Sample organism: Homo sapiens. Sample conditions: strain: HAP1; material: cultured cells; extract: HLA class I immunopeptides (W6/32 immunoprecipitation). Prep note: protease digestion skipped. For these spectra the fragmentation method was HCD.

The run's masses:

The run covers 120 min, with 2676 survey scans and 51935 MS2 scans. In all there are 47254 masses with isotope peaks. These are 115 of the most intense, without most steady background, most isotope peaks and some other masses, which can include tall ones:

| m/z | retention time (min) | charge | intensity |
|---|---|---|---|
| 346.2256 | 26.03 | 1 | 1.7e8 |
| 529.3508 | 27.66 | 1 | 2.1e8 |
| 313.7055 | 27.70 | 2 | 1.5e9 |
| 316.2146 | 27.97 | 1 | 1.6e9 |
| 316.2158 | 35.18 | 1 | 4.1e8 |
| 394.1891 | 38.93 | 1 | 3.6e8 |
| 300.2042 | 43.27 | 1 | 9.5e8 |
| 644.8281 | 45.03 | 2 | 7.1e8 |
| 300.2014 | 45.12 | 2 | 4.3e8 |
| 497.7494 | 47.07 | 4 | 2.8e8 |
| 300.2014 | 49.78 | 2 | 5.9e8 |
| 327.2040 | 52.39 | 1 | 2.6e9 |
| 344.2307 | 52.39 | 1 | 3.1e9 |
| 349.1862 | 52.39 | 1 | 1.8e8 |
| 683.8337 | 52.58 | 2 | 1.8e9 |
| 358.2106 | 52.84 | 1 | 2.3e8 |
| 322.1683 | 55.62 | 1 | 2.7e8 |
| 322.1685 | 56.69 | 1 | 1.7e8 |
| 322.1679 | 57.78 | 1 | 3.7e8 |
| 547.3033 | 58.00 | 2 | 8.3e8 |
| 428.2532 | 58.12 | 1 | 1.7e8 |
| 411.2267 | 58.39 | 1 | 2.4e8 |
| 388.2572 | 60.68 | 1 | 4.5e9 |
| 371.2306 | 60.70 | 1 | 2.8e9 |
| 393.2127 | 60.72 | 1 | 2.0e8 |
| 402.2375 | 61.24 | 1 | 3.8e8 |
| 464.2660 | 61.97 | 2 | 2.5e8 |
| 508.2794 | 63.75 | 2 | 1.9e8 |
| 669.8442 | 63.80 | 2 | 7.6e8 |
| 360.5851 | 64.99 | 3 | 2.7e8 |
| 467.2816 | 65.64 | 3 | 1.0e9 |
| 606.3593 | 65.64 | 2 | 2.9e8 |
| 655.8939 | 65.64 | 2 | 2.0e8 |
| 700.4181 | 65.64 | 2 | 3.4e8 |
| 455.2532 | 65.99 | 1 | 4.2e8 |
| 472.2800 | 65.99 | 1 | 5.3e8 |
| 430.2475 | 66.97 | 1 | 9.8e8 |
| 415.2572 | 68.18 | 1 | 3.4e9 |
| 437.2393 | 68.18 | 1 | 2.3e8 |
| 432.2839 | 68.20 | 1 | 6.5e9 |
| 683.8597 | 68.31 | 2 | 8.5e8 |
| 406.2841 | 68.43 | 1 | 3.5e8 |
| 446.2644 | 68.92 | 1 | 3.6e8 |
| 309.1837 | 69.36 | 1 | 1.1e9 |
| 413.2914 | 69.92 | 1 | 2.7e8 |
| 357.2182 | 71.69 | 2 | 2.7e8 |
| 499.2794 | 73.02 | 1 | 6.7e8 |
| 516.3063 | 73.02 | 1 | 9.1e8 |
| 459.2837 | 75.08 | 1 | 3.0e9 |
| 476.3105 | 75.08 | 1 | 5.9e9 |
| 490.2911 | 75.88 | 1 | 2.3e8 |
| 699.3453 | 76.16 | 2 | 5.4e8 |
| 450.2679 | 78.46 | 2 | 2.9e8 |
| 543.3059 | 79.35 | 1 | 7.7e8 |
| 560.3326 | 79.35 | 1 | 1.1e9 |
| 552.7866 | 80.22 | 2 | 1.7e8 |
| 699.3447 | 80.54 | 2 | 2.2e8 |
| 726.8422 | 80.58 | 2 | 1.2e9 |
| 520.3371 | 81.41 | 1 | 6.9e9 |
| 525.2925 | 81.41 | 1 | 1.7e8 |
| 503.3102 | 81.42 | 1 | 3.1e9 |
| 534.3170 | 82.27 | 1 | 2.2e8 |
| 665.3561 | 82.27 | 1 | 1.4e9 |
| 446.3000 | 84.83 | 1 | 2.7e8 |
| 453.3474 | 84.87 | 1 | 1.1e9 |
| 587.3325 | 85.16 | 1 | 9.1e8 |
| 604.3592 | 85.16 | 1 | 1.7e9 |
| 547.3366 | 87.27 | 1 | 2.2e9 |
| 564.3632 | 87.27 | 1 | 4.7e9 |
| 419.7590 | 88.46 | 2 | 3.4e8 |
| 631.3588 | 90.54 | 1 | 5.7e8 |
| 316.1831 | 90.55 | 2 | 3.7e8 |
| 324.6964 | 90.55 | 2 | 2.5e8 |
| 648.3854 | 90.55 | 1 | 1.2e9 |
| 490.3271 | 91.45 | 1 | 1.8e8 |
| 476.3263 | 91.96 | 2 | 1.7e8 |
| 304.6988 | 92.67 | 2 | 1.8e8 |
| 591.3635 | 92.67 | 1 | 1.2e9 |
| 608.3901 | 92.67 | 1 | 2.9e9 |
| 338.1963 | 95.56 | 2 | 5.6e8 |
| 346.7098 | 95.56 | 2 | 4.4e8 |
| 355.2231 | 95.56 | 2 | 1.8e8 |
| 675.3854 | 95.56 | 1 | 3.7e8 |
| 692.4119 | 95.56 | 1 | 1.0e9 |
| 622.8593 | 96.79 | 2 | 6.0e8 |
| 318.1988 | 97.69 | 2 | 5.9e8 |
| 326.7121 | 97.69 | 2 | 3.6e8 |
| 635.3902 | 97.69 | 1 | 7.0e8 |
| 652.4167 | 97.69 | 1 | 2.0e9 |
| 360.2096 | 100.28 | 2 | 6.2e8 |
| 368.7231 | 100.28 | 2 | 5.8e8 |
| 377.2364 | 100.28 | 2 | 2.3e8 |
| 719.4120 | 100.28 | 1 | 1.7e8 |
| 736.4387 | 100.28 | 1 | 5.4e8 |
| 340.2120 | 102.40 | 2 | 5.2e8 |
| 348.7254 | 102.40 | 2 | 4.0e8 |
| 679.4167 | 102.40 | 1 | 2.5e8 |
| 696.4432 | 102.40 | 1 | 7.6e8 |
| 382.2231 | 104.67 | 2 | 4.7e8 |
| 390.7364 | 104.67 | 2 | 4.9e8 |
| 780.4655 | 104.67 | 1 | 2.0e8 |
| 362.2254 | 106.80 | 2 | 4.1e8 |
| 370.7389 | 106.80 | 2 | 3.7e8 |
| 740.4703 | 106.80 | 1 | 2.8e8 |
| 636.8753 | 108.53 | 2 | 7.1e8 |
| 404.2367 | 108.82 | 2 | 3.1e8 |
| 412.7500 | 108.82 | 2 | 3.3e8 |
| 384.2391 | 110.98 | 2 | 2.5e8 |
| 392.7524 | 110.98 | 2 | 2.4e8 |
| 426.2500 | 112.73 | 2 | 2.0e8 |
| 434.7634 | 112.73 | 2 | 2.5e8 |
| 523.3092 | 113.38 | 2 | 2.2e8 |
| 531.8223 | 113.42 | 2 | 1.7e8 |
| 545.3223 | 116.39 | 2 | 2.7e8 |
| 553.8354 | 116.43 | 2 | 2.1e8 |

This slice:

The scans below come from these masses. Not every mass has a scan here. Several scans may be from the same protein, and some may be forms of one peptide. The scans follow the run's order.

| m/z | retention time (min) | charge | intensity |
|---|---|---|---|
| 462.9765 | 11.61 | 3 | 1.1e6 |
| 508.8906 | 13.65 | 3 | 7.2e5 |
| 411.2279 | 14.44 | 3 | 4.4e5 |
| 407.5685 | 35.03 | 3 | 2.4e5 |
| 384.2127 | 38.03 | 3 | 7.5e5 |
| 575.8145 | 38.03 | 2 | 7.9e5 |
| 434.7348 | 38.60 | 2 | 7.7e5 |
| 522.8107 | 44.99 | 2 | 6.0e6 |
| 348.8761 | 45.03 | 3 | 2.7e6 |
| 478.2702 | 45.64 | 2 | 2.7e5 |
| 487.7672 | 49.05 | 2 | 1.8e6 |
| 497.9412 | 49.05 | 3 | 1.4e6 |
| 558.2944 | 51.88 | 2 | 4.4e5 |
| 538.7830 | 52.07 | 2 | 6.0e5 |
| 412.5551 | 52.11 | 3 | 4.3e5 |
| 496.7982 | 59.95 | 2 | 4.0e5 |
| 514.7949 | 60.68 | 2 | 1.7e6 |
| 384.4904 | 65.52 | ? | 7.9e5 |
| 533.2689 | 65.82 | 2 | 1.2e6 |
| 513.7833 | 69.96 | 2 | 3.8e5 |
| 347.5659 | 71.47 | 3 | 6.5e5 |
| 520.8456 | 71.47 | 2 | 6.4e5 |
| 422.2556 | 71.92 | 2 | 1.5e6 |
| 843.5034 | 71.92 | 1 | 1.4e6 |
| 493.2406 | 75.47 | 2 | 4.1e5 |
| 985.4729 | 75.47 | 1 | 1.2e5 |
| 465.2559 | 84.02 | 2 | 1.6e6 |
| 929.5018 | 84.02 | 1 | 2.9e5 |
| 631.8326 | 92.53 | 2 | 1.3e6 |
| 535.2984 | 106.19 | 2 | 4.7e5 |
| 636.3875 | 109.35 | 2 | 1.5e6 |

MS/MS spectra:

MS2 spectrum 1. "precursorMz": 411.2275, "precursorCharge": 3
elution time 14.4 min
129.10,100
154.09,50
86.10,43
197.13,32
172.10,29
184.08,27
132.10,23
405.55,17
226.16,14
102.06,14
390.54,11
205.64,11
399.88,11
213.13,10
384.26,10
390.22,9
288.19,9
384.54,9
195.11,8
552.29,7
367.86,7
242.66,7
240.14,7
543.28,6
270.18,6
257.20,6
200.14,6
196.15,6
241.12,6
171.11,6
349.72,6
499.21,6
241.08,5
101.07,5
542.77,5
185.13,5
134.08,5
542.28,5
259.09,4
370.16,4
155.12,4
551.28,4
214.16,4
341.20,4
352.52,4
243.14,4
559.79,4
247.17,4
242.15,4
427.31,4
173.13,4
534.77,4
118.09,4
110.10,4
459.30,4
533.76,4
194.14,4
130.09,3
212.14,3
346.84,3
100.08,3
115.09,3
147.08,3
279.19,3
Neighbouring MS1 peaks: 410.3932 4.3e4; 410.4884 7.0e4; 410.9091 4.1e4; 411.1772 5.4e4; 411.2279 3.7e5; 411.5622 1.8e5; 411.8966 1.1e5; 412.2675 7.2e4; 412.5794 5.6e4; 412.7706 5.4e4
Hits:
- KEEEEKKAQL (confidence 90%)
From: Cytoskeleton-associated protein 2-like (CKAP2L, Q8IYA6)
Interpreted peaks: 132.10 is y1 | 459.30 is y4 | 552.29 is y9++ | 242.15 is y2-H2O | 243.14 is y2-NH3 | 349.72 is y6-H2O++ | 543.28 is y9-H2O++ | 240.14 is b2-H2O | 241.12 is b2-NH3 | 370.16 is b3-NH3 | 499.21 is b4-NH3 | 542.28 is b9-NH3++ | 405.55 is precursor-NH3+++ | 86.10 is imm L/I | 101.07 is imm Q | 102.06 is imm E | 542.77 is b9-NH3++ iso1

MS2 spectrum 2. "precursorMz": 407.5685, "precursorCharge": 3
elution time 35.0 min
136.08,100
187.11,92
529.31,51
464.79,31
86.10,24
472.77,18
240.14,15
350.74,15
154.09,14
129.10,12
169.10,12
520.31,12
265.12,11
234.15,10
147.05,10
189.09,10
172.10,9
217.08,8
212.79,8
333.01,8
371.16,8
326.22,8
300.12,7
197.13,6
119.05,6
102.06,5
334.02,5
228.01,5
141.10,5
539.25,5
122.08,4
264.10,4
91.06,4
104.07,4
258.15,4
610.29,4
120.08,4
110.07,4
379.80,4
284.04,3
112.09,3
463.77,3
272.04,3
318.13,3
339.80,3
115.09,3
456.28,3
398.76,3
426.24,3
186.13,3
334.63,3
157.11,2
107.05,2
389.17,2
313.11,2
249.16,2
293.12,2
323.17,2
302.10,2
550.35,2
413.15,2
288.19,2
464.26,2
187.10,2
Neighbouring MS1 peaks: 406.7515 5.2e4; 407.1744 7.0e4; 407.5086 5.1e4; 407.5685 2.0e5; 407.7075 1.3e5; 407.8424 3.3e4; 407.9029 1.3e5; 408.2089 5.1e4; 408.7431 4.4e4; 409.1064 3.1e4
Hits:
- YEDLRKQRL (confidence 95%)
From: Structural maintenance of chromosomes protein 4 (SMC4, Q9NTJ3)
Interpreted peaks: 350.74 is y5++ | 464.79 is y7++ | 529.31 is y8++ | 293.12 is b2 | 398.76 is y6-NH3++ | 456.28 is y7-NH3++ | 520.31 is y8-H2O++ | 265.12 is a2 | 86.10 is imm L/I | 102.06 is imm E | 112.09 is imm R-NH3 | 136.08 is imm Y

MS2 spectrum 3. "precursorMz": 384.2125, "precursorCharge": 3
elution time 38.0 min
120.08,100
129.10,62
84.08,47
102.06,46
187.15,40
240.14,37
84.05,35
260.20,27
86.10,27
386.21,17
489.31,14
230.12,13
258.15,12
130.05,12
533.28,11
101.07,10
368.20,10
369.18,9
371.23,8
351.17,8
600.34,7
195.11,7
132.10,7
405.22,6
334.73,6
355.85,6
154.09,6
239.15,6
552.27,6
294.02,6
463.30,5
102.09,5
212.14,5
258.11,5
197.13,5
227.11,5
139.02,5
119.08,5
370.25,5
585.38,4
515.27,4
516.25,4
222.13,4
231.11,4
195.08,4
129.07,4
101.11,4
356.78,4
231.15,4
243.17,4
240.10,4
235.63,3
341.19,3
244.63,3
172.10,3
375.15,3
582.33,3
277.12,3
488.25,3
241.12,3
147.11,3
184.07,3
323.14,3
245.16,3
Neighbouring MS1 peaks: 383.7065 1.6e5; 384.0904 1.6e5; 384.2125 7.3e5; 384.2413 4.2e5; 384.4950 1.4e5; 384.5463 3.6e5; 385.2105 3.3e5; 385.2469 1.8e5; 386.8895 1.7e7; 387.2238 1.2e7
Hits:
- KEQFETQKL (confidence 99%)
From: Centromere-associated protein E (CENPE, Q02224)
Interpreted peaks: 132.10 is y1 | 260.20 is y2 | 489.31 is y4 | 245.16 is y4++ | 258.15 is b2 | 386.21 is b3 | 533.28 is b4 | 243.17 is y2-NH3 | 370.25 is y3-H2O | 371.23 is y3-NH3 | 600.34 is y5-H2O | 240.14 is b2-H2O | 241.12 is b2-NH3 | 368.20 is b3-H2O | 369.18 is b3-NH3 | 515.27 is b4-H2O | 516.25 is b4-NH3 | 101.11 is a1 | 230.12 is int. TQ | 240.10 is int. EQ-H2O | 258.11 is int. EQ | 277.12 is int. FE | 84.05 is imm E-H2O | 84.08 is imm K-NH3 | 86.10 is imm L/I | 101.07 is imm Q | 102.06 is imm E | 120.08 is imm F | 231.11 is int. TQ iso1

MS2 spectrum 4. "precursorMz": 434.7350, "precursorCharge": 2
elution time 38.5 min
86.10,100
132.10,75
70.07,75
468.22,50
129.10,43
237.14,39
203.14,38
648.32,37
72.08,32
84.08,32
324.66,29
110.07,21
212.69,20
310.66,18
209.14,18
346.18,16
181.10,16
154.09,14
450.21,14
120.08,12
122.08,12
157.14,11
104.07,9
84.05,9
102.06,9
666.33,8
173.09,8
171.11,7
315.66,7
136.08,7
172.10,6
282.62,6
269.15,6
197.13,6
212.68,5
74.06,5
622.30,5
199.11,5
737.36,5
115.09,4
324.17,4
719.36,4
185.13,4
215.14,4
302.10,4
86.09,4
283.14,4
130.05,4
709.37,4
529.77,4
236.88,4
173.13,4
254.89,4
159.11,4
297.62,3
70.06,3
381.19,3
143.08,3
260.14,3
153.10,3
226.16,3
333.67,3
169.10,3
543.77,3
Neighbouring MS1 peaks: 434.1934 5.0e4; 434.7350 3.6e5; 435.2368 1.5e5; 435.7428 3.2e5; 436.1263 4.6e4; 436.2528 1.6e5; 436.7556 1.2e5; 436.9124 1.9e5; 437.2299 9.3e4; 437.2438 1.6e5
Hits:
- HVSGSPTAL (confidence 99%)
From: Transcriptional regulator QRICH1 (QRICH1, Q2TAL8)
Interpreted peaks: 132.10 is y1 | 203.14 is y2 | 237.14 is b2 | 324.17 is b3 | 381.19 is b4 | 468.22 is b5 | 283.14 is b6++ | 666.33 is b7 | 333.67 is b7++ | 737.36 is b8 | 185.13 is y2-H2O | 450.21 is b5-H2O | 648.32 is b7-H2O | 324.66 is b7-H2O++ | 719.36 is b8-H2O | 209.14 is a2 | 709.37 is a8 | 171.11 is int. PT-CO | 173.09 is int. TA | 181.10 is int. PT-H2O | 199.11 is int. PT | 70.06 is imm P | 72.08 is imm V | 74.06 is imm T | 86.10 is imm L/I | 110.07 is imm H

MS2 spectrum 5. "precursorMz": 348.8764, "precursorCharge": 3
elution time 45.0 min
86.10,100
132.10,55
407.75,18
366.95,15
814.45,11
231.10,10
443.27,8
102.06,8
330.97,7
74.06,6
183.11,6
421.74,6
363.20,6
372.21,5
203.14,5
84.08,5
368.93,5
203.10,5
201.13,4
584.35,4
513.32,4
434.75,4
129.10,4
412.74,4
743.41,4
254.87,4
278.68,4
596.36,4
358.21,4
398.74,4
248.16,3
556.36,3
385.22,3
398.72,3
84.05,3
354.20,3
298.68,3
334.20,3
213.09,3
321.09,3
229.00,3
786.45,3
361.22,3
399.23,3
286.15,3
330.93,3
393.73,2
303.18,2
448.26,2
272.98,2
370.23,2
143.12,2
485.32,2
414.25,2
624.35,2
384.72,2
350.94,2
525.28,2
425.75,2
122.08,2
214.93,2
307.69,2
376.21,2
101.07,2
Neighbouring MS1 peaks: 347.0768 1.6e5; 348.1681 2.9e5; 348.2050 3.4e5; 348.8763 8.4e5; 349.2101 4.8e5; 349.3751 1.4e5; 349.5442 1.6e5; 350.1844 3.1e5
Hits:
- REKVTEVAL (confidence 99%)
From: A-kinase anchor protein 12 (AKAP12, Q02952)
Interpreted peaks: 132.10 is y1 | 203.14 is y2 | 286.15 is b2 | 414.25 is b3 | 513.32 is b4 | 307.69 is b5++ | 743.41 is b6 | 372.21 is b6++ | 421.74 is b7++ | 248.16 is b4-H2O++ | 596.36 is b5-H2O | 298.68 is b5-H2O++ | 363.20 is b6-H2O++ | 412.74 is b7-H2O++ | 448.26 is b8-H2O++ | 485.32 is a4 | 183.11 is int. VT-H2O | 201.13 is int. VT | 203.10 is int. TE-CO | 213.09 is int. TE-H2O | 231.10 is int. TE | 74.06 is imm T | 84.05 is imm E-H2O | 84.08 is imm K-NH3 | 86.10 is imm L/I | 102.06 is imm E

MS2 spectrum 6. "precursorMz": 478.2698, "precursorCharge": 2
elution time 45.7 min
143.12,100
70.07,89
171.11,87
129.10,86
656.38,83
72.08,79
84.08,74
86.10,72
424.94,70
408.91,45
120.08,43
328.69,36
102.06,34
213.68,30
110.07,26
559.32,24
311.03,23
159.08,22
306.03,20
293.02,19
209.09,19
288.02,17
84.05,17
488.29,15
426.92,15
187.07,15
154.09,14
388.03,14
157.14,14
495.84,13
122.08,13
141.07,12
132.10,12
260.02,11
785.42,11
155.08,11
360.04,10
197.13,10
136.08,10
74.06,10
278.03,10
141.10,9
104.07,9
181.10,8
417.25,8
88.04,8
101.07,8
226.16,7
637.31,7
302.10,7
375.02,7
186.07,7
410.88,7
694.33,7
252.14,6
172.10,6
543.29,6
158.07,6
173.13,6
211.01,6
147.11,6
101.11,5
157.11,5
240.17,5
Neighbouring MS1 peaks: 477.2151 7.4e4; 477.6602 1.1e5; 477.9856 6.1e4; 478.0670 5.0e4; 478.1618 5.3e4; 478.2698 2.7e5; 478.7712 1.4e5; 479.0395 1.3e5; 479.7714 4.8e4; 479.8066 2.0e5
Hits:
- AVEPAAREL (confidence 99%)
From: Poly [ADP-ribose] polymerase tankyrase-2 (TNKS2, Q9H2K2)
Interpreted peaks: 132.10 is y1 | 417.25 is y3 | 488.29 is y4 | 559.32 is y5 | 656.38 is y6 | 328.69 is y6++ | 785.42 is y7 | 171.11 is b2 | 143.12 is a2 | 70.07 is imm P | 72.08 is imm V | 84.05 is imm E-H2O | 86.10 is imm L/I | 102.06 is imm E

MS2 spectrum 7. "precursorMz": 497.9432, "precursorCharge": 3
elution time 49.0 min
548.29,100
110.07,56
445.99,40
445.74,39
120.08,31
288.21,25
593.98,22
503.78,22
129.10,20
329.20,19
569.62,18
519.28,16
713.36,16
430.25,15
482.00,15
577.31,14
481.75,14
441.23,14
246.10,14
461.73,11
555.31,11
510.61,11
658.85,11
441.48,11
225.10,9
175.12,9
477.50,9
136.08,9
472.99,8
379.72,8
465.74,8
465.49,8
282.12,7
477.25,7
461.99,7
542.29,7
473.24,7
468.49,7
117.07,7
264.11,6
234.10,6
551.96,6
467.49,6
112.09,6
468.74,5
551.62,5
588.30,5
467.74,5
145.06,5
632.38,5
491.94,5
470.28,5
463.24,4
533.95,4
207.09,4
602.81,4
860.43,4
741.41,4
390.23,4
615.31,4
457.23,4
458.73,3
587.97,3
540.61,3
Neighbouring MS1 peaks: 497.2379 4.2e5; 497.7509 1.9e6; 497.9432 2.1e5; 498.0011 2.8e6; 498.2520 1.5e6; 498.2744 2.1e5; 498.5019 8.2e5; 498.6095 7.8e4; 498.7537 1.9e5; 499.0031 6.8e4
Hits:
- REIAQDFKTDLR (confidence 90%)
From: Histone H3.3 (H3-3A, P84243) (or a close relative)
Interpreted peaks: 175.12 is y1 | 288.21 is y2 | 632.38 is y5 | 390.23 is y6++ | 470.28 is b4 | 713.36 is b6 | 860.43 is b7 | 602.81 is b10++ | 491.94 is precursor-H2O+++ | 112.09 is imm R-NH3 | 120.08 is imm F

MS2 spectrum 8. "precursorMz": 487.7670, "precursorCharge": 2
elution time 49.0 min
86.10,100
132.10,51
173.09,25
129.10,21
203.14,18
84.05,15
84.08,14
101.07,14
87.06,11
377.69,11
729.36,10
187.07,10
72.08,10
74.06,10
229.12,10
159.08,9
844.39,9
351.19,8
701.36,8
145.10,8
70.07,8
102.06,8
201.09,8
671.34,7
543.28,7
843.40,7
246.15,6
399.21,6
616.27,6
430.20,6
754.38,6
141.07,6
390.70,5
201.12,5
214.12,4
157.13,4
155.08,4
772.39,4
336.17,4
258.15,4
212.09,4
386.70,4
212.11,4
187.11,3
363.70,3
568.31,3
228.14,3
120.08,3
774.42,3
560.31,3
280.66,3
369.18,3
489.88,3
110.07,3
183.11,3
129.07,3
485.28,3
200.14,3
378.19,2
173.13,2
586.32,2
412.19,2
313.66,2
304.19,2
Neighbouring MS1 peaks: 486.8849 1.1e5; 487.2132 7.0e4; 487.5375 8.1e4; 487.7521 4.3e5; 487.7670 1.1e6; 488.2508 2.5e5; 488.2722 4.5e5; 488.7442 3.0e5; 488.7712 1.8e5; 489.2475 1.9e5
Hits:
- GEKDIQTAL (confidence 99%)
From: Putative protein PLEKHA9 (PLEKHA8P1, O95397) (or a close relative)
Interpreted peaks: 132.10 is y1 | 203.14 is y2 | 304.19 is y3 | 187.07 is b2 | 430.20 is b4 | 543.28 is b5 | 671.34 is b6 | 336.17 is b6++ | 772.39 is b7 | 386.70 is b7++ | 412.19 is b4-H2O | 754.38 is b7-H2O | 377.69 is b7-H2O++ | 159.08 is a2 | 145.10 is int. TA-CO | 155.08 is int. TA-H2O | 173.09 is int. TA | 201.12 is int. DI-CO | 229.12 is int. DI | 258.15 is int. EK | 485.28 is int. KDIQ | 74.06 is imm T | 84.05 is imm E-H2O | 84.08 is imm K-NH3 | 86.10 is imm L/I | 101.07 is imm Q | 102.06 is imm E | 378.19 is b7-H2O++ iso1

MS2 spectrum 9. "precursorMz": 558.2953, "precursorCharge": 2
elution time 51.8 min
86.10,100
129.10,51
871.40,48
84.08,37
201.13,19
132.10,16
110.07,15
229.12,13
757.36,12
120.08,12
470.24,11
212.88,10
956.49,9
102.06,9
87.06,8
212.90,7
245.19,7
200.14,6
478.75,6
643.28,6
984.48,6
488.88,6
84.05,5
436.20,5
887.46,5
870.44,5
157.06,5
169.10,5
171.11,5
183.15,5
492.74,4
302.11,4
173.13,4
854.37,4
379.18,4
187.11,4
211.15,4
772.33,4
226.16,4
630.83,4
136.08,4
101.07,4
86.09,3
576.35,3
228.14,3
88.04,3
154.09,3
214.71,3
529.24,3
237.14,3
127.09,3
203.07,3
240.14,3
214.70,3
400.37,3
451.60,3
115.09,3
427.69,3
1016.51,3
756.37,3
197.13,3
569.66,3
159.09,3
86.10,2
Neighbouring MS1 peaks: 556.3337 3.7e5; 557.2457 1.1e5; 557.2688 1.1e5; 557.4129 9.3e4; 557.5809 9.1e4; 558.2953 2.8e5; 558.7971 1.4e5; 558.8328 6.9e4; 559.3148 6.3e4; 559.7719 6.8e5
Hits:
- VENREENLL (confidence 99%)
From: Ubiquitin-like domain-containing CTD phosphatase 1 (UBLCP1, Q8WVY7)
Interpreted peaks: 132.10 is y1 | 245.19 is y2 | 887.46 is y7 | 1016.51 is y8 | 229.12 is b2 | 757.36 is b6 | 379.18 is b6++ | 871.40 is b7 | 436.20 is b7++ | 984.48 is b8 | 492.74 is b8++ | 870.44 is y7-NH3 | 854.37 is b7-NH3 | 427.69 is b7-NH3++ | 201.13 is a2 | 956.49 is a8 | 200.14 is int. NL-CO | 228.14 is int. NL | 529.24 is int. ENRE | 84.05 is imm E-H2O | 86.10 is imm L/I | 87.06 is imm N | 102.06 is imm E

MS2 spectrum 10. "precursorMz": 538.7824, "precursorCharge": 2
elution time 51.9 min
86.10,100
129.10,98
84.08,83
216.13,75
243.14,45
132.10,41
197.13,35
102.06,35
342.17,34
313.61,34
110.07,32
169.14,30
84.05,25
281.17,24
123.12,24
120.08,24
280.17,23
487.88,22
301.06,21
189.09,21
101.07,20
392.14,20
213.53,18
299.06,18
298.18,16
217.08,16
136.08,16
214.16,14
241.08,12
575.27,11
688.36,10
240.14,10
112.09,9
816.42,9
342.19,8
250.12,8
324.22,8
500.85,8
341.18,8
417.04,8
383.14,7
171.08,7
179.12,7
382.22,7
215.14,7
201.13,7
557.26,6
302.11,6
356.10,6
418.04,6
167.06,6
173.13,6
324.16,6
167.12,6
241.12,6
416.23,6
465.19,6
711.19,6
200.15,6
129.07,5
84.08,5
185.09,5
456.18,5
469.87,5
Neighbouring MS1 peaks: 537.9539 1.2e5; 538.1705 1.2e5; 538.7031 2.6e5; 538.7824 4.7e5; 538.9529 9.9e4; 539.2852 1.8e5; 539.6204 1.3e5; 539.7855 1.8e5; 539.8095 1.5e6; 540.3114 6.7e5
Hits:
- KEESTLQEL (confidence 99%)
From: Glucose-6-phosphate exchanger SLC37A4 (SLC37A4, O43826)
Interpreted peaks: 132.10 is y1 | 575.27 is b5 | 688.36 is b6 | 816.42 is b7 | 243.14 is y2-H2O | 240.14 is b2-H2O | 241.12 is b2-NH3 | 557.26 is b5-H2O | 84.05 is imm E-H2O | 84.08 is imm K-NH3 | 86.10 is imm L/I | 101.07 is imm Q | 102.06 is imm E

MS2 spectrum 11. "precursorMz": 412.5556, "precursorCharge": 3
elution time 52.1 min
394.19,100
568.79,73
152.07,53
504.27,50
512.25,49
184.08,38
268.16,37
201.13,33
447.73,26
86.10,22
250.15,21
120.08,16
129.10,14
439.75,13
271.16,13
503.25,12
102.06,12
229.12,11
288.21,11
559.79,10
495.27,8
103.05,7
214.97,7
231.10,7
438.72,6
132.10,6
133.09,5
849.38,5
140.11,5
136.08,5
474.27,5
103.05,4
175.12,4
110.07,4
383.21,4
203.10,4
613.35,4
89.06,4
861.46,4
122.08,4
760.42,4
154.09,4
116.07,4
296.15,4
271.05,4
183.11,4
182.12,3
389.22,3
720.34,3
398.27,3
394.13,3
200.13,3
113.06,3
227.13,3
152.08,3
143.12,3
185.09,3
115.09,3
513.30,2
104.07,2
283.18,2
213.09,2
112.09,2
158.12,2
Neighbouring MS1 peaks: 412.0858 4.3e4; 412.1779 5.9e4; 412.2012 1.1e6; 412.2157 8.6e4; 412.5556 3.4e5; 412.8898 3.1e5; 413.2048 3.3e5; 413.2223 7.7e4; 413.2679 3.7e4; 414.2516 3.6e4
Hits:
- VEETFRADRL (confidence 99%)
From: CREB-regulated transcription coactivator 3 (CRTC3, Q6UUV7)
Interpreted peaks: 132.10 is y1 | 288.21 is y2 | 474.27 is y4 | 389.22 is y6++ | 439.75 is y7++ | 504.27 is y8++ | 568.79 is y9++ | 229.12 is b2 | 613.35 is y5-NH3 | 760.42 is y6-NH3 | 861.46 is y7-NH3 | 495.27 is y8-H2O++ | 559.79 is y9-H2O++ | 201.13 is a2 | 86.10 is imm L/I | 102.06 is imm E | 112.09 is imm R-NH3 | 120.08 is imm F

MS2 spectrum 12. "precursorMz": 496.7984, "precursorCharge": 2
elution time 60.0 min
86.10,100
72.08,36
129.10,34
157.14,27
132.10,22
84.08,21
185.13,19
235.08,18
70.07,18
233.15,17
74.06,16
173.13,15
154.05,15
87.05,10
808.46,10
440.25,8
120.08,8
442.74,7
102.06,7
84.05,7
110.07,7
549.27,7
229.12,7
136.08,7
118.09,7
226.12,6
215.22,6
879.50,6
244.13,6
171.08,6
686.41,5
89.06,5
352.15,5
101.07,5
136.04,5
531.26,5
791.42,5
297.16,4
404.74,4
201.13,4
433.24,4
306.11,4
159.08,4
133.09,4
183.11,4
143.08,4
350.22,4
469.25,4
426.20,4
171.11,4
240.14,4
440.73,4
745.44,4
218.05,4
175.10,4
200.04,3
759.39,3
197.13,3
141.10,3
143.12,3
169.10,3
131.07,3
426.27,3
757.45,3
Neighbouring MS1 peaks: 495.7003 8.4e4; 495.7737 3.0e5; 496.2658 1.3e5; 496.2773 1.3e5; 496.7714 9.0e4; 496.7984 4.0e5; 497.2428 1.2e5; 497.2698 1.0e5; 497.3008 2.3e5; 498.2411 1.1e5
Hits:
- IASFDKAKL (confidence 90%)
From: Thymosin beta-10 (TMSB10, P63313)
Interpreted peaks: 132.10 is y1 | 808.46 is y7 | 404.74 is y7++ | 879.50 is y8 | 440.25 is y8++ | 185.13 is b2 | 157.14 is a2 | 84.08 is imm K-NH3 | 86.10 is imm L/I | 120.08 is imm F

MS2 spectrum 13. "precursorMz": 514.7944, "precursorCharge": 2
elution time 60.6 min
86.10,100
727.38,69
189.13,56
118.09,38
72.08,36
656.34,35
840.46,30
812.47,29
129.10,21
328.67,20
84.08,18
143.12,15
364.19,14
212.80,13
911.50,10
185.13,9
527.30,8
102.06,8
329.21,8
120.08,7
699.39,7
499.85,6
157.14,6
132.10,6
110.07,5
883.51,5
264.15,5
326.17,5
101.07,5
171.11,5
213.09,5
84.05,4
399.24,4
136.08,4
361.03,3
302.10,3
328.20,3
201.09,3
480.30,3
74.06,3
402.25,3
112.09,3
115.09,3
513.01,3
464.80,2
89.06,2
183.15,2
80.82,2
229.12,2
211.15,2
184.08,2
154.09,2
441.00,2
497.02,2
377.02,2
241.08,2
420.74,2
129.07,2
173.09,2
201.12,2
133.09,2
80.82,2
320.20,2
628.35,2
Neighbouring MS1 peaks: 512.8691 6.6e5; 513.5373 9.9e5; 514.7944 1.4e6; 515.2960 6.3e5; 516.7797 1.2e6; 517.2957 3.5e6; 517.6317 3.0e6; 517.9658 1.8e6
Hits:
- REIQEAIAV (confidence 99%)
From: Transcriptional regulator QRICH1 (QRICH1, Q2TAL8)
Interpreted peaks: 118.09 is y1 | 189.13 is y2 | 399.24 is b3 | 527.30 is b4 | 264.15 is b4++ | 656.34 is b5 | 328.67 is b5++ | 727.38 is b6 | 364.19 is b6++ | 840.46 is b7 | 420.74 is b7++ | 911.50 is b8 | 171.11 is y2-H2O | 628.35 is a5 | 699.39 is a6 | 812.47 is a7 | 883.51 is a8 | 157.14 is int. AI-CO | 173.09 is int. EA-CO | 185.13 is int. AI | 201.09 is int. EA | 72.08 is imm V | 84.05 is imm E-H2O | 86.10 is imm L/I | 101.07 is imm Q | 102.06 is imm E | 112.09 is imm R-NH3

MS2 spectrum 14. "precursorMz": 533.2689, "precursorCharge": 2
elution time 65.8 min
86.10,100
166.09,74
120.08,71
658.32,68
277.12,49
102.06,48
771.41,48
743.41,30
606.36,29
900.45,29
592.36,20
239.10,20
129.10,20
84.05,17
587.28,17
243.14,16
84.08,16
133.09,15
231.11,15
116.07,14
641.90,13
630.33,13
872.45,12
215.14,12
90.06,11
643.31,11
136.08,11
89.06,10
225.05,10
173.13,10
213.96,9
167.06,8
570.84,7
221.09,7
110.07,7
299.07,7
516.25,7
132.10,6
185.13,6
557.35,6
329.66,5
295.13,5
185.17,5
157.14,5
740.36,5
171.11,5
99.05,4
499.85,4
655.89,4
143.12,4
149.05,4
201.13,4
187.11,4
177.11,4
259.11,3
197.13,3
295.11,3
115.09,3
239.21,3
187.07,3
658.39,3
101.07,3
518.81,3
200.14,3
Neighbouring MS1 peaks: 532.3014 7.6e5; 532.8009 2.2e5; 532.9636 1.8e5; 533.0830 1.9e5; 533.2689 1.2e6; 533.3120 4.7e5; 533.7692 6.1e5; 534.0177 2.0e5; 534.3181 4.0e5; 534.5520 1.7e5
Hits:
- RETEAALEF (confidence 45%)
- AKEGSNAIEF (confidence 45%)
- something else (confidence 10%)
The fragments do not clearly separate these candidates.
From: Glucose-induced degradation protein 8 homolog (GID8, Q9NWU2), if the peptide is right
Interpreted peaks (first sequence): 166.09 is y1 | 295.13 is y2 | 516.25 is b4 | 587.28 is b5 | 658.32 is b6 | 329.66 is b6++ | 771.41 is b7 | 900.45 is b8 | 277.12 is y2-H2O | 630.33 is a6 | 743.41 is a7 | 872.45 is a8 | 157.14 is int. AL-CO | 185.13 is int. AL | 215.14 is int. LE-CO | 243.14 is int. LE | 84.05 is imm E-H2O | 86.10 is imm L/I | 102.06 is imm E | 120.08 is imm F

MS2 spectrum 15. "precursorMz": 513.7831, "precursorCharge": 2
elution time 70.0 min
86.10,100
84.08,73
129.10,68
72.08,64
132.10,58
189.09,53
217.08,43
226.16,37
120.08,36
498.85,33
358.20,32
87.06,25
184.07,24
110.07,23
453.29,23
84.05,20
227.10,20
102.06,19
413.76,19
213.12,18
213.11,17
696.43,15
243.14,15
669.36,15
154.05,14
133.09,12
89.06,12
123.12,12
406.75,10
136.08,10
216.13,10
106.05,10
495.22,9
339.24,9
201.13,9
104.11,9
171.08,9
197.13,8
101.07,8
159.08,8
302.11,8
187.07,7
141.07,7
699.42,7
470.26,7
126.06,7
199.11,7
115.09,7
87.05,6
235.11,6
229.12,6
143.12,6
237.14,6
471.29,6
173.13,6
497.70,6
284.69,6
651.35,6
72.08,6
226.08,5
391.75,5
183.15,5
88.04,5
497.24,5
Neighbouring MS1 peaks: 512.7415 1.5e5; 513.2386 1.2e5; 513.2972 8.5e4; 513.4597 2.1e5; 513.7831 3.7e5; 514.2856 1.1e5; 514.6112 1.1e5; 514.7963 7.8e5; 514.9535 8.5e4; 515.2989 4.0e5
Hits:
- SENPKLPEL (confidence 99%)
From: Acetyl-CoA carboxylase 1 (ACACA, Q13085) (or a close relative)
Interpreted peaks: 132.10 is y1 | 358.20 is y3 | 471.29 is y4 | 696.43 is y6 | 470.26 is y8++ | 217.08 is b2 | 669.36 is b6 | 243.14 is y2-H2O | 651.35 is b6-H2O | 189.09 is a2 | 339.24 is int. PKL | 453.29 is int. NPKL | 84.05 is imm E-H2O | 84.08 is imm K-NH3 | 86.10 is imm L/I | 87.06 is imm N | 102.06 is imm E

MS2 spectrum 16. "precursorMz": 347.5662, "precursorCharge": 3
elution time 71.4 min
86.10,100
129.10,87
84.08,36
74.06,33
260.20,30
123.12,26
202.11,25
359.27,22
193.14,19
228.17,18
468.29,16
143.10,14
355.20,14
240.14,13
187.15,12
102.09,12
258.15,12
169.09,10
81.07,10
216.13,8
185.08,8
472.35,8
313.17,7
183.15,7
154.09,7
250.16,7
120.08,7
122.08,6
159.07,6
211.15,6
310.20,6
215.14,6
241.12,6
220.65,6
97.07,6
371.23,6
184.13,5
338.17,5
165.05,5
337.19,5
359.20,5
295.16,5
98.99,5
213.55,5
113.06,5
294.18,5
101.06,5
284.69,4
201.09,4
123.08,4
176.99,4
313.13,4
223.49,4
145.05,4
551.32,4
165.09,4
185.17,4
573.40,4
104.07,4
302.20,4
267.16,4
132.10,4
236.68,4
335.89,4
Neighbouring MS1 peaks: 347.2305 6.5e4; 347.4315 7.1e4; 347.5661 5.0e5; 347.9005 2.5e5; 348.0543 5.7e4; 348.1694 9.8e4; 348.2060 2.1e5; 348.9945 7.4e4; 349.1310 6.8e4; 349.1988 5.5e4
Hits:
- KEPLTIVKL (confidence 99%)
From: tRNA-splicing endonuclease subunit Sen2 (TSEN2, Q8NCE0)
Interpreted peaks: 132.10 is y1 | 260.20 is y2 | 359.27 is y3 | 472.35 is y4 | 236.68 is y4++ | 573.40 is y5 | 258.15 is b2 | 355.20 is b3 | 468.29 is b4 | 240.14 is b2-H2O | 241.12 is b2-NH3 | 337.19 is b3-H2O | 338.17 is b3-NH3 | 551.32 is b5-H2O | 74.06 is imm T | 84.08 is imm K-NH3 | 86.10 is imm L/I

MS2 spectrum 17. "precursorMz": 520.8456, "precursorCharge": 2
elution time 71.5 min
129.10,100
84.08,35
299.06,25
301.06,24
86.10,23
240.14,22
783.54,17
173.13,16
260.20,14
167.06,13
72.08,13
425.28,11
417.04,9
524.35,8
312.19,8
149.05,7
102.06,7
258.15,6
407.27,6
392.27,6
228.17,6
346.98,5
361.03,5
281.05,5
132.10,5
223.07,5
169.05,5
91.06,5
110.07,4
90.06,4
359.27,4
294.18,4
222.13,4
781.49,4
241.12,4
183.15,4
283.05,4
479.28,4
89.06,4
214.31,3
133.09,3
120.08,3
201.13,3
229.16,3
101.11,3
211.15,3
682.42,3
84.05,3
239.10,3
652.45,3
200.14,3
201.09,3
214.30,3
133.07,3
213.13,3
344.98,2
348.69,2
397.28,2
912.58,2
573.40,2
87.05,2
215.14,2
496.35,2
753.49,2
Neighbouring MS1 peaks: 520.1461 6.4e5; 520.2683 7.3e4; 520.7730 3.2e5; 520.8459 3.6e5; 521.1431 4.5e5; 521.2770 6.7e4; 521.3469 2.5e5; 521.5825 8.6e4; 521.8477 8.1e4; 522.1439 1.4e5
The same neutral mass as scan 16, at another charge and at about the same time. The peaks in common include that scan's b2, y1, y2, y3 and y5.
Hits:
- KEPLTIVKL (confidence 99%)
From: tRNA-splicing endonuclease subunit Sen2 (TSEN2, Q8NCE0)
Interpreted peaks: 132.10 is y1 | 260.20 is y2 | 359.27 is y3 | 573.40 is y5 | 783.54 is y7 | 392.27 is y7++ | 912.58 is y8 | 258.15 is b2 | 682.42 is b6 | 781.49 is b7 | 240.14 is b2-H2O | 241.12 is b2-NH3 | 101.11 is a1 | 753.49 is a7 | 294.18 is int. PLT-H2O | 312.19 is int. PLT | 425.28 is int. PLTI | 524.35 is int. PLTIV | 652.45 is int. PLTIVK | 72.08 is imm V | 84.05 is imm E-H2O | 84.08 is imm K-NH3 | 86.10 is imm L/I | 102.06 is imm E

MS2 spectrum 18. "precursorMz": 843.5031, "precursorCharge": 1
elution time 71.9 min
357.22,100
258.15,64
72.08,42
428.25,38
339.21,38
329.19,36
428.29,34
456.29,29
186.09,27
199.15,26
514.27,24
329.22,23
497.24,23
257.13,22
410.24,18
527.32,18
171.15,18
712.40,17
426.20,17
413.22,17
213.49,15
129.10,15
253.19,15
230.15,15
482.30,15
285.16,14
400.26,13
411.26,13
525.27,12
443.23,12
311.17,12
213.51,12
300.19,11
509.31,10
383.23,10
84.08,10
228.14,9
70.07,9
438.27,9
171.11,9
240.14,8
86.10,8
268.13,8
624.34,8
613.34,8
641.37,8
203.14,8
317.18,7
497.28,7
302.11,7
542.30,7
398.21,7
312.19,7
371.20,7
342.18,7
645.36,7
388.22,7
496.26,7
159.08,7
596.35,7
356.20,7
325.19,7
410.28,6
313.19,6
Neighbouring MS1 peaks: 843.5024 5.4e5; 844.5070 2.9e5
Hits:
- VVTGVANAL (confidence 99%)
From: Hemoglobin fetal subunit beta (P02081, Bos taurus) (or a close relative), a common contaminant
Interpreted peaks: 203.14 is y2 | 317.18 is y3 | 388.22 is y4 | 645.36 is y7 | 199.15 is b2 | 300.19 is b3 | 357.22 is b4 | 456.29 is b5 | 527.32 is b6 | 641.37 is b7 | 712.40 is b8 | 371.20 is y4-NH3 | 339.21 is b4-H2O | 438.27 is b5-H2O | 509.31 is b6-H2O | 624.34 is b7-NH3 | 171.15 is a2 | 329.22 is a4 | 428.29 is a5 | 228.14 is int. GVA | 240.14 is int. VTG-H2O | 257.13 is int. ANA | 258.15 is int. VTG | 285.16 is int. VAN | 329.19 is int. TGVA | 342.18 is int. GVAN | 356.20 is int. VANA | 72.08 is imm V | 86.10 is imm L/I

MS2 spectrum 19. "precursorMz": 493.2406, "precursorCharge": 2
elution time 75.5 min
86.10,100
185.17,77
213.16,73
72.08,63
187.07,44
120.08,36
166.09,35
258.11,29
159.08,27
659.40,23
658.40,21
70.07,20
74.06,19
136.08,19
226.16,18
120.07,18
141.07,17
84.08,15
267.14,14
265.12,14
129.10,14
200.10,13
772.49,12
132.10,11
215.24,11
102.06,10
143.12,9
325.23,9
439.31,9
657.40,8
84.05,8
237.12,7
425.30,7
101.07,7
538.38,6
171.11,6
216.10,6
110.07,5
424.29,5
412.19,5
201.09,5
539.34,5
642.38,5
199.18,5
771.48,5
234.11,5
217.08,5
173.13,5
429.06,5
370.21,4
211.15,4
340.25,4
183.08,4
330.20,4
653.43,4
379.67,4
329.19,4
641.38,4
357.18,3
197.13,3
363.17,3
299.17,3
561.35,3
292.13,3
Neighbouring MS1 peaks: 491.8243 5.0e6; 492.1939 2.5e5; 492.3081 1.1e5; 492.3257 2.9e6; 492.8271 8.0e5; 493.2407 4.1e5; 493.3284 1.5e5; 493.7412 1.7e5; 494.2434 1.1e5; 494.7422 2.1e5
Hits:
- GEAVAQYTF (confidence 99%)
From: Vinexin (SORBS3, O60504)
Interpreted peaks: 166.09 is y1 | 267.14 is y2 | 187.07 is b2 | 258.11 is b3 | 357.18 is b4 | 412.19 is y3-H2O | 159.08 is a2 | 329.19 is a4 | 299.17 is int. VAQ | 363.17 is int. AQY | 370.21 is int. AVAQ | 72.08 is imm V | 74.06 is imm T | 84.05 is imm E-H2O | 101.07 is imm Q | 102.06 is imm E | 120.08 is imm F | 136.08 is imm Y

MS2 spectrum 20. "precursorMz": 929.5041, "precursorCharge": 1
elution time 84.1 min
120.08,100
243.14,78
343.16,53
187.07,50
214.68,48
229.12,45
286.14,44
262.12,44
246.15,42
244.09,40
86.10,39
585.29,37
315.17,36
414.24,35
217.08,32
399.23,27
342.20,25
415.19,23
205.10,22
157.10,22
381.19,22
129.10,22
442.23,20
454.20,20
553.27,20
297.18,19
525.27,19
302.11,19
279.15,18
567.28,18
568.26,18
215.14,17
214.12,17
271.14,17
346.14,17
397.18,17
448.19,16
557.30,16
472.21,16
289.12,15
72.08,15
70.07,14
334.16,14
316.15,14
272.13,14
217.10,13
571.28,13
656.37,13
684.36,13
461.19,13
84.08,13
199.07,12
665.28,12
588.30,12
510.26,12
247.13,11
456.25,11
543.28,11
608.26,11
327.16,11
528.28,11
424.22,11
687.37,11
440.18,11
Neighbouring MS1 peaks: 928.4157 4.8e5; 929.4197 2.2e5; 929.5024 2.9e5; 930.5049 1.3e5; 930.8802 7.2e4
Hits:
- IEVGEGVNL (confidence 99%)
From: Paraneoplastic antigen-like protein 8A (PNMA8A, Q86V59)
Interpreted peaks: 246.15 is y2 | 588.30 is y6 | 687.37 is y7 | 243.14 is b2 | 342.20 is b3 | 399.23 is b4 | 528.28 is b5 | 585.29 is b6 | 684.36 is b7 | 571.28 is y6-NH3 | 510.26 is b5-H2O | 567.28 is b6-H2O | 215.14 is a2 | 557.30 is a6 | 656.37 is a7 | 244.09 is int. GEG | 271.14 is int. GVN | 286.14 is int. EVG | 343.16 is int. VGEG | 415.19 is int. EVGE | 72.08 is imm V | 86.10 is imm L/I

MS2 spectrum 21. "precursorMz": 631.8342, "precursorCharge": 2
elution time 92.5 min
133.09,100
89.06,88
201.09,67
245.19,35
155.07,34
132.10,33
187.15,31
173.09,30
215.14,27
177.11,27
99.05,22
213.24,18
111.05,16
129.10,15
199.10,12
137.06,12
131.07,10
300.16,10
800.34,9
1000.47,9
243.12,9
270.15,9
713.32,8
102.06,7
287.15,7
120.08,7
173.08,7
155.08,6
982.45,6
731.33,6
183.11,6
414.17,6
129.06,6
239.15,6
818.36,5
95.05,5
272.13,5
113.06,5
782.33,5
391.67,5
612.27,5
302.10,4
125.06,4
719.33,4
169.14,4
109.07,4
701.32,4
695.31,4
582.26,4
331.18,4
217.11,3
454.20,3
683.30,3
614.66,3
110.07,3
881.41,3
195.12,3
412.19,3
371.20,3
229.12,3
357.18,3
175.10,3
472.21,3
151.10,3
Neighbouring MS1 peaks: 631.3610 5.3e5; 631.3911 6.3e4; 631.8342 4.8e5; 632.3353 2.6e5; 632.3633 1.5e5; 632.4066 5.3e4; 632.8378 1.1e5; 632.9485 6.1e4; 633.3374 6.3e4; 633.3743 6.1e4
Hits:
- AEVGDGTTSVTLL (confidence 99%)
From: T-complex protein 1 subunit eta (CCT7, Q99832)
Interpreted peaks: 132.10 is y1 | 245.19 is y2 | 201.09 is b2 | 300.16 is b3 | 357.18 is b4 | 472.21 is b5 | 731.33 is b8 | 818.36 is b9 | 454.20 is b5-H2O | 612.27 is b7-H2O | 713.32 is b8-H2O | 1000.47 is b11-H2O | 173.09 is a2 | 272.13 is int. VGD | 102.06 is imm E

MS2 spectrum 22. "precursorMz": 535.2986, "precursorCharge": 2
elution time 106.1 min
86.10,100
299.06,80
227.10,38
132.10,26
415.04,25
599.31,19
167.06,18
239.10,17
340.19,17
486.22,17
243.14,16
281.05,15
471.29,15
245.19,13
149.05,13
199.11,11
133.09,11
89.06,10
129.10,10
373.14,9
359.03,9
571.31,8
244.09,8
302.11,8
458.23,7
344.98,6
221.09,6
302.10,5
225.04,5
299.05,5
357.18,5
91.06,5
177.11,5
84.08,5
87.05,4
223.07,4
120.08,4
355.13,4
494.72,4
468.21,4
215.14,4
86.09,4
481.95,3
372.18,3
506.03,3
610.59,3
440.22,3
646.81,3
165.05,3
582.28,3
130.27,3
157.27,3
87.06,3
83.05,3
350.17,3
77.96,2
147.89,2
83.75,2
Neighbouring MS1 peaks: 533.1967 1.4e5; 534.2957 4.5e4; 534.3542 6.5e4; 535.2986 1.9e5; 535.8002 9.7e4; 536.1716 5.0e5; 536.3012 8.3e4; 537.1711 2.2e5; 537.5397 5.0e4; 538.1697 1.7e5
Hits:
- IEENIPELL (confidence 99%)
From: Nuclear RNA export factor 1 (NXF1, Q9UBU9)
Interpreted peaks: 132.10 is y1 | 245.19 is y2 | 471.29 is y4 | 243.14 is b2 | 372.18 is b3 | 486.22 is b4 | 599.31 is b5 | 468.21 is b4-H2O | 582.28 is b5-NH3 | 215.14 is a2 | 458.23 is a4 | 571.31 is a5 | 340.19 is int. IPE | 355.13 is int. EEN-H2O | 357.18 is int. ENI | 373.14 is int. EEN | 86.10 is imm L/I | 87.06 is imm N

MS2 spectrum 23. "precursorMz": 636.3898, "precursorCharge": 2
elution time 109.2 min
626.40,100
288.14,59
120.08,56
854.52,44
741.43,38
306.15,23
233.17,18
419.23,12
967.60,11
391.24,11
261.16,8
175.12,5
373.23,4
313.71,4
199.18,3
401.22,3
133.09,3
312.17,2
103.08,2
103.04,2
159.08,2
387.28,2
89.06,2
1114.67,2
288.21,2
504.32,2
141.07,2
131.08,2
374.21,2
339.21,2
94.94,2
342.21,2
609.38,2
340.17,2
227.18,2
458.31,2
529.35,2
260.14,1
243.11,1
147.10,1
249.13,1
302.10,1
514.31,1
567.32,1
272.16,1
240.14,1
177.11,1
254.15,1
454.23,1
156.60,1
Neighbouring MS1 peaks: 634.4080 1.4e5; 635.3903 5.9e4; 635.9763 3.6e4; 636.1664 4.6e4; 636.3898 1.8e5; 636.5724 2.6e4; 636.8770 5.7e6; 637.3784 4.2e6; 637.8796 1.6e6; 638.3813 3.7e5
Hits: no peptide assigned

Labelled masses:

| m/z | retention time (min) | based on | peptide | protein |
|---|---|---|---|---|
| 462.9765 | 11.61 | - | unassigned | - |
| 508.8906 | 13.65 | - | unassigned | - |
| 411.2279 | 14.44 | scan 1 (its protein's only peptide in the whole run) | KEEEEKKAQL | CKAP2L (rests on one peptide) |
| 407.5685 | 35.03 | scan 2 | YEDLRKQRL | SMC4 |
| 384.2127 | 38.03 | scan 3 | KEQFETQKL | CENPE |
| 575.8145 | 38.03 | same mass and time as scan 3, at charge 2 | KEQFETQKL | CENPE |
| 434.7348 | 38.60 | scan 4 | HVSGSPTAL | QRICH1 |
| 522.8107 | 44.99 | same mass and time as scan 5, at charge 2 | REKVTEVAL | AKAP12 |
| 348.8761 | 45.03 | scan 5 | REKVTEVAL | AKAP12 |
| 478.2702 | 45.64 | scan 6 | AVEPAAREL | TNKS2 |
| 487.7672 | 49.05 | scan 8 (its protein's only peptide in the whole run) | GEKDIQTAL | PLEKHA8P1 (or a close relative) (rests on one peptide) |
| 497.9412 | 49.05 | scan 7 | REIAQDFKTDLR | H3-3A (or a close relative) |
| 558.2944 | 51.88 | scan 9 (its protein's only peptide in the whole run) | VENREENLL | UBLCP1 (rests on one peptide) |
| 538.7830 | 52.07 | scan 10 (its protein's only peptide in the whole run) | KEESTLQEL | SLC37A4 (rests on one peptide) |
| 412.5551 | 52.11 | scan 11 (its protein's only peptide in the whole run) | VEETFRADRL | CRTC3 (rests on one peptide) |
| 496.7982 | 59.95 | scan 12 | IASFDKAKL | TMSB10 |
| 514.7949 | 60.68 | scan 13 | REIQEAIAV | QRICH1 |
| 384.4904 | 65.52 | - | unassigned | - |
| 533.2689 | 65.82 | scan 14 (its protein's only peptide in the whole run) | RETEAALEF (only a guess) | GID8, if the peptide is right (rests on one peptide) |
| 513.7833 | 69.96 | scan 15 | SENPKLPEL | ACACA (or a close relative) |
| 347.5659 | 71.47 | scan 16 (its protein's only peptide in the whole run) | KEPLTIVKL | TSEN2 (rests on one peptide) |
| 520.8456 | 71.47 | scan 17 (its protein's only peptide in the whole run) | KEPLTIVKL | TSEN2 (rests on one peptide) |
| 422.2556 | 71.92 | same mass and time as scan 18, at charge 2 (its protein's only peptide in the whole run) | VVTGVANAL | Hemoglobin fetal subunit beta (P02081) of Bos taurus (or a close relative), a contaminant (rests on one peptide) |
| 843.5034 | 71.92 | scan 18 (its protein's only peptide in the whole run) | VVTGVANAL | Hemoglobin fetal subunit beta (P02081) of Bos taurus (or a close relative), a contaminant (rests on one peptide) |
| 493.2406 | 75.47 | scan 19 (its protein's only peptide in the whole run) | GEAVAQYTF | SORBS3 (rests on one peptide) |
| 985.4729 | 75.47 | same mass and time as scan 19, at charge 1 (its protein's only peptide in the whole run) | GEAVAQYTF | SORBS3 (rests on one peptide) |
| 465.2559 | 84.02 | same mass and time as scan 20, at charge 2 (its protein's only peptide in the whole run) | IEVGEGVNL | PNMA8A (rests on one peptide) |
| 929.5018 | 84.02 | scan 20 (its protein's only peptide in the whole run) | IEVGEGVNL | PNMA8A (rests on one peptide) |
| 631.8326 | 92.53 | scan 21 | AEVGDGTTSVTLL | CCT7 |
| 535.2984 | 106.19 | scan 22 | IEENIPELL | NXF1 |
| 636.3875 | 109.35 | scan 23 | unassigned | - |

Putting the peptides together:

- Scans 4 and 13: 2 peptides of Transcriptional regulator QRICH1 (QRICH1, Q2TAL8). These scans cover residues 341-349 and 761-769 of its 776 residues.